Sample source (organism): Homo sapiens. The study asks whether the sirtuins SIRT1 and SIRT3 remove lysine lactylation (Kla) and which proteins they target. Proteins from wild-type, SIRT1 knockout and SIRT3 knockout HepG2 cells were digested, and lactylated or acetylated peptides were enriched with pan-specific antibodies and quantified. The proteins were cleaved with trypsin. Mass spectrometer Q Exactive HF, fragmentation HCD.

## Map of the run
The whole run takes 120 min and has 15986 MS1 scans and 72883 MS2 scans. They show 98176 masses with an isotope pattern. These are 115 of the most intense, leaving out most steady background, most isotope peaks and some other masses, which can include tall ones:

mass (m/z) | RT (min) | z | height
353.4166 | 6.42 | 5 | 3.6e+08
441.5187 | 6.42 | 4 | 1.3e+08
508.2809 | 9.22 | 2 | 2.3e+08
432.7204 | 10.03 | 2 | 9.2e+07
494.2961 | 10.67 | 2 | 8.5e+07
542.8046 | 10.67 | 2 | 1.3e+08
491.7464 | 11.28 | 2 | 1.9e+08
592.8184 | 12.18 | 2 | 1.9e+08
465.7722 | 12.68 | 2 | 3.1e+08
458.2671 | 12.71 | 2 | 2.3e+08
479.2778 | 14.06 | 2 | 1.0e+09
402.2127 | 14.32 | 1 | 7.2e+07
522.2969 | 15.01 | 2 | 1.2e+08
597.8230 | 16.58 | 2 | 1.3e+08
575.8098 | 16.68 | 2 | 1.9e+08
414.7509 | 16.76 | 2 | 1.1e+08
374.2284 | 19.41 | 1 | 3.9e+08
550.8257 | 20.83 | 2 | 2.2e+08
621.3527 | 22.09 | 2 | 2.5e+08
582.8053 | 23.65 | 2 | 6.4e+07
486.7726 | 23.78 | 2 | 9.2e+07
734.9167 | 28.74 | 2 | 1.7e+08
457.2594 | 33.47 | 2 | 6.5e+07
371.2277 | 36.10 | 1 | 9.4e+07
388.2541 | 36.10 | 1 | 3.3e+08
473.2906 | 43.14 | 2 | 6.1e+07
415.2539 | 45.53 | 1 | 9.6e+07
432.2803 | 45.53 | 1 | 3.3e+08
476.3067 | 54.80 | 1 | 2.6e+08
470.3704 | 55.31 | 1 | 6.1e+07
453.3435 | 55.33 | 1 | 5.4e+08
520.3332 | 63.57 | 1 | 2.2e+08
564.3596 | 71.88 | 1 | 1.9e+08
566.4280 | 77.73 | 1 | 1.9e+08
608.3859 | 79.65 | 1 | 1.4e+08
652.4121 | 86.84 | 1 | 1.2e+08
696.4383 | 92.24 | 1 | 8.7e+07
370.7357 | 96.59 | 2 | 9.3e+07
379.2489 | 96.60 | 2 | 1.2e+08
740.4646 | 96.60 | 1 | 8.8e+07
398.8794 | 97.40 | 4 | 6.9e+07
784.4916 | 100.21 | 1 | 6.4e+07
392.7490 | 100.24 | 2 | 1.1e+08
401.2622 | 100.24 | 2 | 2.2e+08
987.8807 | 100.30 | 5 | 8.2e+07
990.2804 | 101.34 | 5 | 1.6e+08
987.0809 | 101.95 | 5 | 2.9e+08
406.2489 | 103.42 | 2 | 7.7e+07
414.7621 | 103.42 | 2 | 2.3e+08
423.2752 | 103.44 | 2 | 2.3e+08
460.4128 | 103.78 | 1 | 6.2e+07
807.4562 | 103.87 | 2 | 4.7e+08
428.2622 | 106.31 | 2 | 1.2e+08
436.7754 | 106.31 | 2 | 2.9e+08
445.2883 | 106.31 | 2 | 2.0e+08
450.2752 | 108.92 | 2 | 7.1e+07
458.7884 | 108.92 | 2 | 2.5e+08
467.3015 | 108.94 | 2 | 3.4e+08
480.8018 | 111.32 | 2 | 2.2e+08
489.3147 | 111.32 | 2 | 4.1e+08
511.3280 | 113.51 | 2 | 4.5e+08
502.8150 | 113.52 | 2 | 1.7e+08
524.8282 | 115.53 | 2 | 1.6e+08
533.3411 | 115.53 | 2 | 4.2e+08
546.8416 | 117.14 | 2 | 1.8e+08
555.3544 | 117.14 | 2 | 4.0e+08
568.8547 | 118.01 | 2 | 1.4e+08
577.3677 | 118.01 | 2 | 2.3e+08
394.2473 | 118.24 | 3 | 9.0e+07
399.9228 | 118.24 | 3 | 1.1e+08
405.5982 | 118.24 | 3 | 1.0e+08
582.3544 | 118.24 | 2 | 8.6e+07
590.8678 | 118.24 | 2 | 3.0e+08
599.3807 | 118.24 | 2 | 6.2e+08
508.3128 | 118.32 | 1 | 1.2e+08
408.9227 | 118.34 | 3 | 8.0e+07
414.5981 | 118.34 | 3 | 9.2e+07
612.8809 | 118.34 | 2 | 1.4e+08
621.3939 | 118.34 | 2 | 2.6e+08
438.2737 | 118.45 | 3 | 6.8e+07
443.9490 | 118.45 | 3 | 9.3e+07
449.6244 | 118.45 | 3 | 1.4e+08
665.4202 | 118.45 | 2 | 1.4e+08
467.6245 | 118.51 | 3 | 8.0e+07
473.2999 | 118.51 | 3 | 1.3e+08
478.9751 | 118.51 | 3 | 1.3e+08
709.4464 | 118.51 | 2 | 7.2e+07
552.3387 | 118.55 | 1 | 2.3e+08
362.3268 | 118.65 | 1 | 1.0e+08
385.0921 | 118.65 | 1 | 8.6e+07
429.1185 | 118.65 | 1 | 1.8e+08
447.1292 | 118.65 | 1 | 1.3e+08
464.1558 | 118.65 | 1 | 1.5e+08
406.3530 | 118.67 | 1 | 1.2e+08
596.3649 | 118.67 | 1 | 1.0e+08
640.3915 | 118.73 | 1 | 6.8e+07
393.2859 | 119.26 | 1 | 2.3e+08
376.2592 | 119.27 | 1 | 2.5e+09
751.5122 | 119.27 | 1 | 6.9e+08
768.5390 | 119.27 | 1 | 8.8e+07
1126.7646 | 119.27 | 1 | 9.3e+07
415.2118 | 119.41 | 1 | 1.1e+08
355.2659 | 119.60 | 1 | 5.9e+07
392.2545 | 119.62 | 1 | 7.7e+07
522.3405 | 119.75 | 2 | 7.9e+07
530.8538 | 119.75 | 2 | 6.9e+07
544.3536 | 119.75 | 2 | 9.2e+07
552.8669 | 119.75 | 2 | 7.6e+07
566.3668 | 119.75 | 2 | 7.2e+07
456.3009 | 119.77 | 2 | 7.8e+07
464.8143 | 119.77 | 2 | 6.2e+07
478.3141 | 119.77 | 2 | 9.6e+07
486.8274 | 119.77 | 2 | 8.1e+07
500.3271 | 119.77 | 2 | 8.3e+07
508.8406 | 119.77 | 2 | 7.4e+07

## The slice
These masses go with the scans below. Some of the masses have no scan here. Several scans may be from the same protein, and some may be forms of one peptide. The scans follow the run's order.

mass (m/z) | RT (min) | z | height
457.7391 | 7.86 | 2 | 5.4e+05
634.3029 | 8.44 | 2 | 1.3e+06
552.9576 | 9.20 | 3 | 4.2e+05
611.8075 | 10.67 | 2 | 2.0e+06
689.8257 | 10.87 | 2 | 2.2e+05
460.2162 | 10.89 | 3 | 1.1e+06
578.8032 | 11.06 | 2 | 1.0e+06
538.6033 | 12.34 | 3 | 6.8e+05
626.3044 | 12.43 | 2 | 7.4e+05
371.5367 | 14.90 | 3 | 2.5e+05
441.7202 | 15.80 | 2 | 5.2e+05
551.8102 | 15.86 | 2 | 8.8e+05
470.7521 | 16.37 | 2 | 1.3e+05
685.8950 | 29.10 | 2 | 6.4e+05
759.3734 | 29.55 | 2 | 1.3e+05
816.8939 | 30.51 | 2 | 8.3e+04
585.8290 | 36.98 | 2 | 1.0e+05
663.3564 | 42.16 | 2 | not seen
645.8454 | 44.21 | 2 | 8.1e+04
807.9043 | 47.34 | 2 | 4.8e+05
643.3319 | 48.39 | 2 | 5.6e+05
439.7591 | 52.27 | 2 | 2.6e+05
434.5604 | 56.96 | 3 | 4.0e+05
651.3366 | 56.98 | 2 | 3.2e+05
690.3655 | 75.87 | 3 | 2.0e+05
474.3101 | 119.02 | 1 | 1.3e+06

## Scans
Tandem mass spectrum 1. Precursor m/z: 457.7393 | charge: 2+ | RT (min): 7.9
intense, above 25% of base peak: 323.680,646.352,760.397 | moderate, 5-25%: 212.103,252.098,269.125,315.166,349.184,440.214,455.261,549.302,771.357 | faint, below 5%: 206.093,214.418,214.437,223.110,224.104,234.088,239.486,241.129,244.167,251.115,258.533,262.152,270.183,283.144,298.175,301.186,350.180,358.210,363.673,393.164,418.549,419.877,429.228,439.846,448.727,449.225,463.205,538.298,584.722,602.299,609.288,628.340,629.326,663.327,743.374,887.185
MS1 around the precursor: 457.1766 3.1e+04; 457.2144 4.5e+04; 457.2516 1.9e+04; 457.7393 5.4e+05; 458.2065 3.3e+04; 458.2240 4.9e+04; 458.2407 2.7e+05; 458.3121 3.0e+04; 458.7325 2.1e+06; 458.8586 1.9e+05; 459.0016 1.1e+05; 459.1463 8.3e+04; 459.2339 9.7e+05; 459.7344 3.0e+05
Peak labels:
212.103  int. PN
241.129  a3
251.115  b3-H2O
252.098  b3-NH3
262.152  y2
269.125  b3
270.183  int. PK(+72.02)-CO
298.175  int. PK(+72.02)
315.166  y5-NH3++
323.680  y5++
349.184  y3
429.228  y7++
449.225  precursor-NH3++
549.302  y4
628.340  y5-H2O
629.326  y5-NH3
646.352  y5
743.374  y6-NH3
760.397  y6
ID: GPNPK(+72.02)SSR, 0.90
Source protein: Nucleolar transcription factor 1 (UBTF, P17480)

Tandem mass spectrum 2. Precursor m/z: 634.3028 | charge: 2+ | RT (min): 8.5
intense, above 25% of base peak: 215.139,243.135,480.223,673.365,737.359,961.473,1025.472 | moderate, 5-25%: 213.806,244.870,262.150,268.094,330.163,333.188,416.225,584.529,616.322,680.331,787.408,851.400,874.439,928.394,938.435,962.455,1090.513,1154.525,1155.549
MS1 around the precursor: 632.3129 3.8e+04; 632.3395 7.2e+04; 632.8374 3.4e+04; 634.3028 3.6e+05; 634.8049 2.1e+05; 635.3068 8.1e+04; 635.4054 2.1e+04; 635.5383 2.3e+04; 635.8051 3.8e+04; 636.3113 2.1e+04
Peak labels:
215.139  a2
243.135  b2
262.150  y2
330.163  b3
333.188  y3
416.225  y4-CH4SO
480.223  y4
673.365  y6-CH4SO
680.331  y5
737.359  y6
787.408  y7-CH4SO
851.400  y7
874.439  y8-CH4SO
938.435  y8
961.473  y9-CH4SO
1025.472  y9
1090.513  y10-CH4SO
1154.525  y10
ID: LESSNGK(+72.02)M(+15.99)ASR, 0.90
Source protein: Putative RNA-binding protein Luc7-like 1 (LUC7L, Q9NQ29)

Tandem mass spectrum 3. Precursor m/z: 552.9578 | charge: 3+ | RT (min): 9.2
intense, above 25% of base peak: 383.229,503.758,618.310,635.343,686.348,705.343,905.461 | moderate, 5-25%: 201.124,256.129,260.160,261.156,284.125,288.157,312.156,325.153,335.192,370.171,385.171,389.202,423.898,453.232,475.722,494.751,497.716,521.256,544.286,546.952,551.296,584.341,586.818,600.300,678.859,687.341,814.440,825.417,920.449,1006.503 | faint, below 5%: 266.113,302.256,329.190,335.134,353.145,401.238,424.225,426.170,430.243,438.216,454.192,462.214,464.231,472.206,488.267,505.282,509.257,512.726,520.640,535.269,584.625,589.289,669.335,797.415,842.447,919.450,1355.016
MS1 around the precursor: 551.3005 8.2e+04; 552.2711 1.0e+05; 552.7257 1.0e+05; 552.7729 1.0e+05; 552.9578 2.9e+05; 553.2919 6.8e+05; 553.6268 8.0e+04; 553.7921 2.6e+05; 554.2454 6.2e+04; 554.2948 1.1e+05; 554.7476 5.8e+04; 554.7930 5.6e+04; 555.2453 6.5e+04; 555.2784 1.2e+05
Peak labels:
256.129  int. SPA
261.156  y3
284.125  b3-NH3
370.171  b4-H2O
546.952  precursor-H2O+++
551.296  y10++
584.341  int. PASK(+72.02)K
586.818  y11++
589.289  y6
635.343  y12++
678.859  y13++
686.348  y7
797.415  y8-NH3
814.440  y8
825.417  b8-H2O
ID: QATSPASK(+72.02)KPAQEGGK, 0.90
Source protein: Nucleolar transcription factor 1 (UBTF, P17480)

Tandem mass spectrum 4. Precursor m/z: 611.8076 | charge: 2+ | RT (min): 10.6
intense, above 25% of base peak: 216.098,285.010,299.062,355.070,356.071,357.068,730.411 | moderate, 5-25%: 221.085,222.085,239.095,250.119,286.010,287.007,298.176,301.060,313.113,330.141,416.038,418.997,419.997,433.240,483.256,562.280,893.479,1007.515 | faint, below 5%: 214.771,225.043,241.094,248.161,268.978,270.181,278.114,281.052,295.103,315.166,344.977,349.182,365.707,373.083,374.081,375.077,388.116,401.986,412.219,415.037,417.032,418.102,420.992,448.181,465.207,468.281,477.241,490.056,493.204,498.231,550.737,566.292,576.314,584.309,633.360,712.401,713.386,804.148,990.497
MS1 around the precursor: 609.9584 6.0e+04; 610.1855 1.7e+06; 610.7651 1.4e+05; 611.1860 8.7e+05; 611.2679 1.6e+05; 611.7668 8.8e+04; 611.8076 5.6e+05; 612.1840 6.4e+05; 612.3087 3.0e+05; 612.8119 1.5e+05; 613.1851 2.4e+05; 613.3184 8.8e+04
Peak labels:
216.098  b2
248.161  y2
313.113  b3-NH3
330.141  b3
365.707  y6++
412.219  int. PK(+72.02)N
433.240  y4
465.207  a4
483.256  int. PK(+72.02)NA
493.204  b4
633.360  y5
712.401  y6-H2O
713.386  y6-NH3
730.411  y6
893.479  y7
990.497  y8-NH3
1007.515  y8
ID: SQNYPK(+72.02)NATK, 0.90
Source protein: SWI/SNF-related matrix-associated actin-dependent regulator of chromatin subfamily A containing DEAD/H box 1 (SMARCAD1, Q9H4L7)

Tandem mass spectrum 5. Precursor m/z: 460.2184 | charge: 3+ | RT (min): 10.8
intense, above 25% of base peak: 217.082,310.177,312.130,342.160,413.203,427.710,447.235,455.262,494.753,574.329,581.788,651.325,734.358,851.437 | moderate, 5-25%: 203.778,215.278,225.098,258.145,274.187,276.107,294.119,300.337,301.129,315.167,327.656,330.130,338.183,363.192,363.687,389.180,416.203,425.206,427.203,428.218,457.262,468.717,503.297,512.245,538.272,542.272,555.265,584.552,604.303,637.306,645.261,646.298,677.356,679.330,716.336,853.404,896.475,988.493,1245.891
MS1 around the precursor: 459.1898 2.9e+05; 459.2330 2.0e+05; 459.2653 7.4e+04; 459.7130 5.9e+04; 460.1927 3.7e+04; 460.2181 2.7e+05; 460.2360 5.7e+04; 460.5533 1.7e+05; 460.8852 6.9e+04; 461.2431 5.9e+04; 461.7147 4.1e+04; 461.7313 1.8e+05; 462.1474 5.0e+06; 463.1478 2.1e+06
Peak labels:
217.082  b2
294.119  int. SSH-H2O
310.177  y2
312.130  int. SSH
447.235  y3
494.753  y7++
512.245  int. SSHK(+72.02)
538.272  y8++
542.272  int. HK(+72.02)GF
581.788  y9++
637.306  y10-H2O++
646.298  y10++
651.325  y5
851.437  y6
988.493  y7
ID: SESSHK(+72.02)GFHYK, 0.90
Source protein: Coiled-coil domain-containing protein 50 (CCDC50, Q8IVM0)

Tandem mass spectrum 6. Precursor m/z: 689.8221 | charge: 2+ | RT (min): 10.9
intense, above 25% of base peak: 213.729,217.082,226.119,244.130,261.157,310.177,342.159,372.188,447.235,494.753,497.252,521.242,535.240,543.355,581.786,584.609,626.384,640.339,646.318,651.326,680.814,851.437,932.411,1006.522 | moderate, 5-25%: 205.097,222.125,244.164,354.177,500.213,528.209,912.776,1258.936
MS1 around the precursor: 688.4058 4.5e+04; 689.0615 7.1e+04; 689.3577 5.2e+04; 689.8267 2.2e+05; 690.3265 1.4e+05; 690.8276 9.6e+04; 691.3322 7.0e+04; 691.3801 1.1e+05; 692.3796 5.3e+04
The same neutral mass as scan 5, in a different charge state and at about the same time. Recurring here: scan 5's b2, y2, y3, y5, y6, y7++ and y9++.
Peak labels:
205.097  int. GF
217.082  b2
310.177  y2
342.159  int. GFH
447.235  y3
494.753  y7++
500.213  a5
528.209  b5
535.240  b9++
581.786  y9++
651.326  y5
680.814  precursor-H2O++
851.437  y6
932.411  b8
ID: SESSHK(+72.02)GFHYK, 0.90
Source protein: Coiled-coil domain-containing protein 50 (CCDC50, Q8IVM0)

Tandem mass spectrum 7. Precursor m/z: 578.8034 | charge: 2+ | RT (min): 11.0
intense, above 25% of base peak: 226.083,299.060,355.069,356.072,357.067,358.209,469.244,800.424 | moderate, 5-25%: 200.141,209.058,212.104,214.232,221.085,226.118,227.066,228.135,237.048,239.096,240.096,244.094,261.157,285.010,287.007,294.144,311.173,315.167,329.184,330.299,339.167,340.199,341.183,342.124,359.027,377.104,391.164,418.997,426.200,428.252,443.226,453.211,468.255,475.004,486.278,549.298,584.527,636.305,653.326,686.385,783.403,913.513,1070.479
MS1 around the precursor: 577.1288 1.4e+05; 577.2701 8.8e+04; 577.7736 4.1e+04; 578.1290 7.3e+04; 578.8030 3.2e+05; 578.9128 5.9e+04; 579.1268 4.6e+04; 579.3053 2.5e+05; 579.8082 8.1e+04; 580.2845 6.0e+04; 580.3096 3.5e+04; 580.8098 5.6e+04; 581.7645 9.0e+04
Peak labels:
200.141  int. NL-CO
212.104  int. PN
226.083  b2-H2O
226.118  int. QP
227.066  b2-NH3
228.135  int. NL
244.094  b2
261.157  y2
315.167  int. NK(+72.02)
329.184  a3
339.167  b3-H2O
340.199  y3-H2O
341.183  y3-NH3
358.209  y3
428.252  int. LNK(+72.02)
443.226  int. NK(+72.02)Q
453.211  b4-H2O
468.255  y4-H2O
469.244  y4-NH3
653.326  b5-H2O
686.385  y5
783.403  y6-NH3
800.424  y6
913.513  y7
ID: ENLNK(+72.02)QPNK, 0.90
Source protein: Regulation of nuclear pre-mRNA domain-containing protein 2 (RPRD2, Q5VT52)

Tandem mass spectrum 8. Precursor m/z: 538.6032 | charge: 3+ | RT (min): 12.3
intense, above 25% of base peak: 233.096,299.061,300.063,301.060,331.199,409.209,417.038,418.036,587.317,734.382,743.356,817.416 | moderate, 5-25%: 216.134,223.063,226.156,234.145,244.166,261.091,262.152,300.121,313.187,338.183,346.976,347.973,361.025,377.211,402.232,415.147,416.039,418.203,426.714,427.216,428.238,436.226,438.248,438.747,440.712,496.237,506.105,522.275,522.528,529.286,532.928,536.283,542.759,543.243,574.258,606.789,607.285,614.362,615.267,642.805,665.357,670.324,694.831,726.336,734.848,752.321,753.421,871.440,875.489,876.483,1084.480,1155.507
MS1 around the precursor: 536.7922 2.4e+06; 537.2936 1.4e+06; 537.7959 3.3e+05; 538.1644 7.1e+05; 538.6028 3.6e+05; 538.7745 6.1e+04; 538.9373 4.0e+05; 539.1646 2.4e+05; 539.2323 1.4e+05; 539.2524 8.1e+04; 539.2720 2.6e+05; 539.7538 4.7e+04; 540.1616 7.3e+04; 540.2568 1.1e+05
Peak labels:
216.134  y2-H2O
226.156  b2
234.145  y2
300.121  int. PSD
313.187  b3
331.199  y3
402.232  y4
415.147  int. PSDD
427.216  y8-H2O++
436.226  y8++
440.712  b7++
532.928  precursor-NH3+++
536.283  y9++
542.759  b9++
543.243  b5
587.317  y6
606.789  b10++
615.267  int. PSDDK(+72.02)
642.805  y11-NH3++
694.831  y12++
726.336  b6-NH3
734.382  y7
734.848  y13-NH3++
743.356  b6
752.321  int. PSDDK(+72.02)H
871.440  y8
ID: KPSDDK(+72.02)HFGQAPSK, 0.90
Source protein: Regulation of nuclear pre-mRNA domain-containing protein 2 (RPRD2, Q5VT52)

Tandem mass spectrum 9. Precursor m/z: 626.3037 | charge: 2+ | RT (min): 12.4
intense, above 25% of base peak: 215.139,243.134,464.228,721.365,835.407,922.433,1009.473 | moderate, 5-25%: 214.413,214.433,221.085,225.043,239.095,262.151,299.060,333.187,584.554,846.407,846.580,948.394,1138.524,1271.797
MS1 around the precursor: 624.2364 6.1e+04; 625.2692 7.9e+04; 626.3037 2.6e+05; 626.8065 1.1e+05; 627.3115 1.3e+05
Relative to scan 2, the neutral mass is about 16.00 Da lighter. The peaks in common include that scan's b2, y2 and y3. Moved by the same mass: that scan's y4 to 464.228, y6 to 721.365, y7 to 835.407, y8 to 922.433, y9 to 1009.473.
Peak labels:
215.139  a2
243.134  b2
262.151  y2
333.187  y3
464.228  y4
721.365  y6
835.407  y7
922.433  y8
1009.473  y9
1138.524  y10
ID: LESSNGK(+72.02)MASR, 0.90
Source protein: Putative RNA-binding protein Luc7-like 1 (LUC7L, Q9NQ29)

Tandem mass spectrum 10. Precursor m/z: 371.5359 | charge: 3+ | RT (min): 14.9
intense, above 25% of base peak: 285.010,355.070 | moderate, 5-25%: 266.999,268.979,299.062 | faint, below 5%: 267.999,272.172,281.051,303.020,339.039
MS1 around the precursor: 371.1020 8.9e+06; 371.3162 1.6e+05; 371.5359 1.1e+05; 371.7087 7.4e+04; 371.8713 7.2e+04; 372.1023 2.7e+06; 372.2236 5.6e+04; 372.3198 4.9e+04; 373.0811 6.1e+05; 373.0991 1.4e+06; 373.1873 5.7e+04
Peak labels: -
ID: unidentified

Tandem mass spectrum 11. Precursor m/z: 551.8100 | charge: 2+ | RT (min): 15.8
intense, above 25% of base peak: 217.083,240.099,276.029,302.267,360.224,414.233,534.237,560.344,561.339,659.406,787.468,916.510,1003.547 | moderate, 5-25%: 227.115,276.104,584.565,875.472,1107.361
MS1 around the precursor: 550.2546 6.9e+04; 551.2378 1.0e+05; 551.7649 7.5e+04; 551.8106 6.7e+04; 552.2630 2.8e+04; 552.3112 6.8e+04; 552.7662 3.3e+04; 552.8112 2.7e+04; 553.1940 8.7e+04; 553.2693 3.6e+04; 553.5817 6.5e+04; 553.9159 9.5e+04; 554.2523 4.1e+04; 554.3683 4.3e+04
Peak labels:
217.083  int. SE
360.224  y3
414.233  int. VK(+72.02)N
560.344  y4
659.406  y5
787.468  y6
916.510  y7
1003.547  y8
ID: VSEQVK(+72.02)NVK, 0.75
Source protein: Peptidyl-prolyl cis-trans isomerase FKBP3 (FKBP3, Q00688), if the peptide is right

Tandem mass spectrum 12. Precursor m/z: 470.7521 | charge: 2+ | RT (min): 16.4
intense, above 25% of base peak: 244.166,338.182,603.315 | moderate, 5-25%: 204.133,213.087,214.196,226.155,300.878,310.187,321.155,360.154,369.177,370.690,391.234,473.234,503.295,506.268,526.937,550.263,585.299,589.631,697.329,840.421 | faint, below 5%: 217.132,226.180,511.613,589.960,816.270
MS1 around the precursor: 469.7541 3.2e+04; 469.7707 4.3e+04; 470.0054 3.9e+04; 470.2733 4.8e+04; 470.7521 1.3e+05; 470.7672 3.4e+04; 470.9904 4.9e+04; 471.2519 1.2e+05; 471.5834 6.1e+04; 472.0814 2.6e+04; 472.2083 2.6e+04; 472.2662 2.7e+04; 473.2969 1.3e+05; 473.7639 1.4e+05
Peak labels:
213.087  int. PD
226.155  y2-H2O
244.166  y2
310.187  a2
321.155  b2-NH3
338.182  b2
360.154  int. PDF
370.690  y6++
391.234  y3
550.263  b4
585.299  y5-H2O
603.315  y5
697.329  b5
ID: K(+72.02)HPDFPK, 0.90
Source protein: Nucleolar transcription factor 1 (UBTF, P17480)

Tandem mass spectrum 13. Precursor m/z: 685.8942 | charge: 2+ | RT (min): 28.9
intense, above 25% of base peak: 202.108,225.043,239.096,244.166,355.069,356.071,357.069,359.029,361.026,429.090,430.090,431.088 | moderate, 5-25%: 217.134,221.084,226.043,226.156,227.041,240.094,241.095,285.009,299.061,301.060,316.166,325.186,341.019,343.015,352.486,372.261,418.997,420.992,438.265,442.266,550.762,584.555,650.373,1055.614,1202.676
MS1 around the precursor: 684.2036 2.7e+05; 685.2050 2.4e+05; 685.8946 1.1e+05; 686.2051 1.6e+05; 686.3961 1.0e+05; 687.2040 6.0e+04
Peak labels:
226.156  y2-H2O
244.166  y2
316.166  b3
372.261  y3
650.373  y10++
1055.614  y8
1202.676  y9
ID: APFQNK(+72.02)QLKPK, 0.40
Source protein: Zinc finger RNA-binding protein (ZFR, Q96KR1), if the peptide is right

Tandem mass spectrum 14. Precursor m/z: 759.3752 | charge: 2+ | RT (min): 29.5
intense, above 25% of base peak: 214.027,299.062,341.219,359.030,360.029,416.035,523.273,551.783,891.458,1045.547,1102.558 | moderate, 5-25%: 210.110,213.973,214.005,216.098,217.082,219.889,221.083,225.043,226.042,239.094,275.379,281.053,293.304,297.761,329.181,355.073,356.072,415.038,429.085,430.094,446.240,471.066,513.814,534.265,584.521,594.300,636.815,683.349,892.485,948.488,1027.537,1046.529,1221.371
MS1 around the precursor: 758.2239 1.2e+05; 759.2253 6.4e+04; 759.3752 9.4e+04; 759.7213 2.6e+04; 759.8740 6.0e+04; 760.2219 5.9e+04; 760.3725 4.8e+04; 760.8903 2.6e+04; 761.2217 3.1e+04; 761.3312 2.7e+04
Peak labels:
217.082  b2
446.240  y7++
523.273  y4
551.783  y10++
594.300  y5
891.458  y7
948.488  y8
1027.537  y9-H2O
1045.547  y9
1102.558  y10
ID: SEAGAGPGPK(+72.02)ASNFR, 0.90
Source protein: Isoform 2 of Immortalization up-regulated protein (IMUP, Q9GZP8-2)

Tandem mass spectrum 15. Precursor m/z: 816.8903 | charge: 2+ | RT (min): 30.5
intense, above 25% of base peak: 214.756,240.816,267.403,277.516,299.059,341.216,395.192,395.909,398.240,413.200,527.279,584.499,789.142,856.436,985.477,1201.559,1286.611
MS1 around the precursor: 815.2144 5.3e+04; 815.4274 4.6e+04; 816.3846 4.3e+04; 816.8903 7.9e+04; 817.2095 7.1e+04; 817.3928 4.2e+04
Peak labels:
341.216  y3
398.240  y4
413.200  b3-H2O
527.279  y5
856.436  y8
985.477  y9
1201.559  y11
ID: ETK(+72.02)SEETLDEGPPK picked at isotope +1, 0.40
Source protein: Peptidyl-prolyl cis-trans isomerase FKBP3 (FKBP3, Q00688), if the peptide is right

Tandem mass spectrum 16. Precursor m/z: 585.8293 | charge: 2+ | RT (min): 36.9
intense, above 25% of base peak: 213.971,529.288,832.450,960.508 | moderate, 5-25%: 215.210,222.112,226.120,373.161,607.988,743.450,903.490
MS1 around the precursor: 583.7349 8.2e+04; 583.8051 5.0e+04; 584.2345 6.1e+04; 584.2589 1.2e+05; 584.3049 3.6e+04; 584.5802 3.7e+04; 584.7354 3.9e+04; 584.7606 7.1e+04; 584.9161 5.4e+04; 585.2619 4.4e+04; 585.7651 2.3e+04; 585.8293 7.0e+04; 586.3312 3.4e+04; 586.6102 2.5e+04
Peak labels:
226.120  int. PGA
529.288  y10++
832.450  y7
903.490  y8
960.508  y9
ID: LPGASEK(+72.02)IGAR, 0.35
Source protein: Polynucleotide 5'-hydroxyl-kinase NOL9 (NOL9, Q5SY16), if the peptide is right

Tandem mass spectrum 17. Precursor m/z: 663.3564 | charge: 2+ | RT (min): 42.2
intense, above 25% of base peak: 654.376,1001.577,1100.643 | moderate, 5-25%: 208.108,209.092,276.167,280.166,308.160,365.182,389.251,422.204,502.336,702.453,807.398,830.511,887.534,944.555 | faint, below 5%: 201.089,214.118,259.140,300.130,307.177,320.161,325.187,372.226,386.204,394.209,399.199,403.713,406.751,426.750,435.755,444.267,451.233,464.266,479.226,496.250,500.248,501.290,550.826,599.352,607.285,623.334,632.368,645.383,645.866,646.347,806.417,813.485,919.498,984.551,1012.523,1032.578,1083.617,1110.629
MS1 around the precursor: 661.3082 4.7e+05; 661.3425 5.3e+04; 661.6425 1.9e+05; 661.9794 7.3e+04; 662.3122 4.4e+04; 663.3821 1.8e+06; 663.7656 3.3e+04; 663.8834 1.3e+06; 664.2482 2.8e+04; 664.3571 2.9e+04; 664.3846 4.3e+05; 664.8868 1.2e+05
Peak labels: -
ID: no reliable match

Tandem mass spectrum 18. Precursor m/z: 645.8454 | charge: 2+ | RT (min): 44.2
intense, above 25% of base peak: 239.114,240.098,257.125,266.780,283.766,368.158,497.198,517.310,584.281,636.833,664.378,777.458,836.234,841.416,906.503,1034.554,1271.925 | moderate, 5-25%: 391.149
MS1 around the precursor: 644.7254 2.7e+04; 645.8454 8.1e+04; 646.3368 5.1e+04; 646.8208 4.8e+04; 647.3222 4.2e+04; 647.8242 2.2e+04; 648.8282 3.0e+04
Peak labels:
239.114  b2-H2O
240.098  b2-NH3
257.125  b2
368.158  b3-NH3
497.198  b4-NH3
517.310  y4
636.833  precursor-H2O++
664.378  y5
777.458  y6
906.503  y7
1034.554  y8
ID: QQQELFAK(+72.02)AR, 0.90
Source protein: Protein Dr1 (DR1, Q01658)

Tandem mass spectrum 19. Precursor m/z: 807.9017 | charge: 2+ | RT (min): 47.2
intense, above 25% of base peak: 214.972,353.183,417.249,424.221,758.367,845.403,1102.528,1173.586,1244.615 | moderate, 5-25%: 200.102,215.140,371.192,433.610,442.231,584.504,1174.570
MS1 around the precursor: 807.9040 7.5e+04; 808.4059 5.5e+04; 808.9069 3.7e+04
Peak labels:
200.102  int. QA
215.140  a2
353.183  b3-H2O
371.192  b3
417.249  y3
424.221  b4-H2O
442.231  b4
758.367  y6
845.403  y7
1102.528  y9
1173.586  y10
1244.615  y11
ID: ELQAAGK(+72.02)SPEDLER, 0.40
Source protein: Glucose-6-phosphate isomerase (GPI, P06744), if the peptide is right

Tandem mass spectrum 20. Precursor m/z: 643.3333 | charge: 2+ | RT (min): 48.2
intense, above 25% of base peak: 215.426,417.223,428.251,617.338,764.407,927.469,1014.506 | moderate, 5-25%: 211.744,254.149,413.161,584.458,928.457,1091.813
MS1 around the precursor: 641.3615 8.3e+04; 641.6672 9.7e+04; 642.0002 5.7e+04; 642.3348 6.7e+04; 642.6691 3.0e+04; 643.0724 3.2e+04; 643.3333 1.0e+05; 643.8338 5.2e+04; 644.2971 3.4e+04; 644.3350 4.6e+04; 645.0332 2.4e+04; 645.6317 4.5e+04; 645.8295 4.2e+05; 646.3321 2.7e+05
Peak labels:
254.149  b3-H2O
417.223  y3
617.338  y4
764.407  y5
927.469  y6
1014.506  y7
ID: ASISYFK(+72.02)NQR, 0.90
Source protein: SWI/SNF-related matrix-associated actin-dependent regulator of chromatin subfamily A containing DEAD/H box 1 (SMARCAD1, Q9H4L7)

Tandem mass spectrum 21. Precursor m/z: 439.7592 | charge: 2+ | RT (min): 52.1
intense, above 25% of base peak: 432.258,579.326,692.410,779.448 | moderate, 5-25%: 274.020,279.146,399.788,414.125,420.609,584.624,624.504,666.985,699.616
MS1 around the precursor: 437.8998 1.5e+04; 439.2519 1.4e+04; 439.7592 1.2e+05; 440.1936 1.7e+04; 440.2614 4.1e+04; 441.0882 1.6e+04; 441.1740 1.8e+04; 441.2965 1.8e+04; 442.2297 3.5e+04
Peak labels:
432.258  y3
579.326  y4
692.410  y5
779.448  y6
ID: VSLFGK(+72.02)R, 0.90
Source protein: Kinetochore protein NDC80 homolog (NDC80, O14777)

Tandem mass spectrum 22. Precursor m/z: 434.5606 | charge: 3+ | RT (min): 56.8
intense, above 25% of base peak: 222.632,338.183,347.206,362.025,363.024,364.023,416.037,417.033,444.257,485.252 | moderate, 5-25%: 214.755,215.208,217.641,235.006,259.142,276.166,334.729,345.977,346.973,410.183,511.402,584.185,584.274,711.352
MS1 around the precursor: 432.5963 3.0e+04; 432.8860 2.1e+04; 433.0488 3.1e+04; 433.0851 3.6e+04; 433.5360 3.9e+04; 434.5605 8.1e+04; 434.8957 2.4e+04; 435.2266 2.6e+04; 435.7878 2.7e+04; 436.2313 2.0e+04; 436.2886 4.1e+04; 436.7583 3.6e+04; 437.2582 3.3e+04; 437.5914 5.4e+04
Peak labels:
222.632  y4++
259.142  y2-NH3
276.166  y2
338.183  b2
347.206  y3
444.257  y4
485.252  b3
711.352  b5
ID: K(+72.02)HFPEFPATR, 0.90
Source protein: Coiled-coil domain-containing protein 50 (CCDC50, Q8IVM0)

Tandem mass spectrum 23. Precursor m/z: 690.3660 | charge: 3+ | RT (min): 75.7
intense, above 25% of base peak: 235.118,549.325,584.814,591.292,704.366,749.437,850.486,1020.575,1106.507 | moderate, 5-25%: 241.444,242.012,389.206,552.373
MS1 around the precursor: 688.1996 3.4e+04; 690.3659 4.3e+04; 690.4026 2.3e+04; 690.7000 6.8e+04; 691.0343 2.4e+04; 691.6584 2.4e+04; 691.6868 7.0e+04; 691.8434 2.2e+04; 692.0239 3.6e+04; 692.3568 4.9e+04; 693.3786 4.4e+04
Peak labels:
235.118  b2
549.325  y5
591.292  b5
704.366  b6
749.437  y6
850.486  y7
1020.575  y9
1106.507  b10
ID: HPELNISEEGITK(+72.02)STLTK, 0.40
Source protein: Nucleolar transcription factor 1 (UBTF, P17480), if the peptide is right

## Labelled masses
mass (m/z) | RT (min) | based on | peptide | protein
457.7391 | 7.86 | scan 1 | GPNPK(+72.02)SSR | UBTF
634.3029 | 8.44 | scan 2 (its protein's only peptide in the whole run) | LESSNGK(+72.02)M(+15.99)ASR | LUC7L (rests on one peptide)
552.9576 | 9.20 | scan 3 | QATSPASK(+72.02)KPAQEGGK | UBTF
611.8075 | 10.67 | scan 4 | SQNYPK(+72.02)NATK | SMARCAD1
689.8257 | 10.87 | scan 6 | SESSHK(+72.02)GFHYK | CCDC50
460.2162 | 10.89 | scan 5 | SESSHK(+72.02)GFHYK | CCDC50
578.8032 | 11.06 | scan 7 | ENLNK(+72.02)QPNK | RPRD2
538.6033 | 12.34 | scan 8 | KPSDDK(+72.02)HFGQAPSK | RPRD2
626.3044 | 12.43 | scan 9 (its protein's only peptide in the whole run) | LESSNGK(+72.02)MASR | LUC7L (rests on one peptide)
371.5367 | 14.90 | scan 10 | no label | -
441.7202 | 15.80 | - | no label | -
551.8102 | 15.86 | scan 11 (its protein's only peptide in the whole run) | VSEQVK(+72.02)NVK (uncertain) | FKBP3, if the peptide is right (rests on one peptide)
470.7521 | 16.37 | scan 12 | K(+72.02)HPDFPK | UBTF
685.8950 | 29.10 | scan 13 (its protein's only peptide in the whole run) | APFQNK(+72.02)QLKPK (only a guess) | ZFR, if the peptide is right (rests on one peptide)
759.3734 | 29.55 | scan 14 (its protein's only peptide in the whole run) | SEAGAGPGPK(+72.02)ASNFR | IMUP (rests on one peptide)
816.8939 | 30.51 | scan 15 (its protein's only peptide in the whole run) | ETK(+72.02)SEETLDEGPPK picked at isotope +1 (only a guess) | FKBP3, if the peptide is right (rests on one peptide)
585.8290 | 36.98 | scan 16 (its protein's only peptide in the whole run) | LPGASEK(+72.02)IGAR (only a guess) | NOL9, if the peptide is right (rests on one peptide)
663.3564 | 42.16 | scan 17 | no label | -
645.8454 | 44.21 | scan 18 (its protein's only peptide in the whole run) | QQQELFAK(+72.02)AR | DR1 (rests on one peptide)
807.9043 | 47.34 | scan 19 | ELQAAGK(+72.02)SPEDLER (only a guess) | GPI, if the peptide is right
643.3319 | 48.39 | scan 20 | ASISYFK(+72.02)NQR | SMARCAD1
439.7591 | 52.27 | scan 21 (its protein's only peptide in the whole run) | VSLFGK(+72.02)R | NDC80 (rests on one peptide)
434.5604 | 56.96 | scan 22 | K(+72.02)HFPEFPATR | CCDC50
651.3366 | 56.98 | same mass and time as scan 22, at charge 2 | K(+72.02)HFPEFPATR | CCDC50
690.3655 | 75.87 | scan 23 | HPELNISEEGITK(+72.02)STLTK (only a guess) | UBTF, if the peptide is right
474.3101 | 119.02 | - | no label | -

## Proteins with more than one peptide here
- Scans 1, 3 and 12: 3 peptides of Nucleolar transcription factor 1 (UBTF, P17480). These scans cover residues 107-113, 386-401 and 661-668 of its 764 residues. Scan 23 may belong here too.
- Scans 4 and 20: 2 peptides of SWI/SNF-related matrix-associated actin-dependent regulator of chromatin subfamily A containing DEAD/H box 1 (SMARCAD1, Q9H4L7). These scans cover residues 78-87 and 316-325 of its 1026 residues.
- Scans 5, 6 and 22: 2 peptides of Coiled-coil domain-containing protein 50 (CCDC50, Q8IVM0). These scans cover residues 129-138 and 295-305 of its 306 residues.
- Scans 7 and 8: 2 peptides of Regulation of nuclear pre-mRNA domain-containing protein 2 (RPRD2, Q5VT52). These scans cover residues 157-165 and 1019-1032 of its 1461 residues.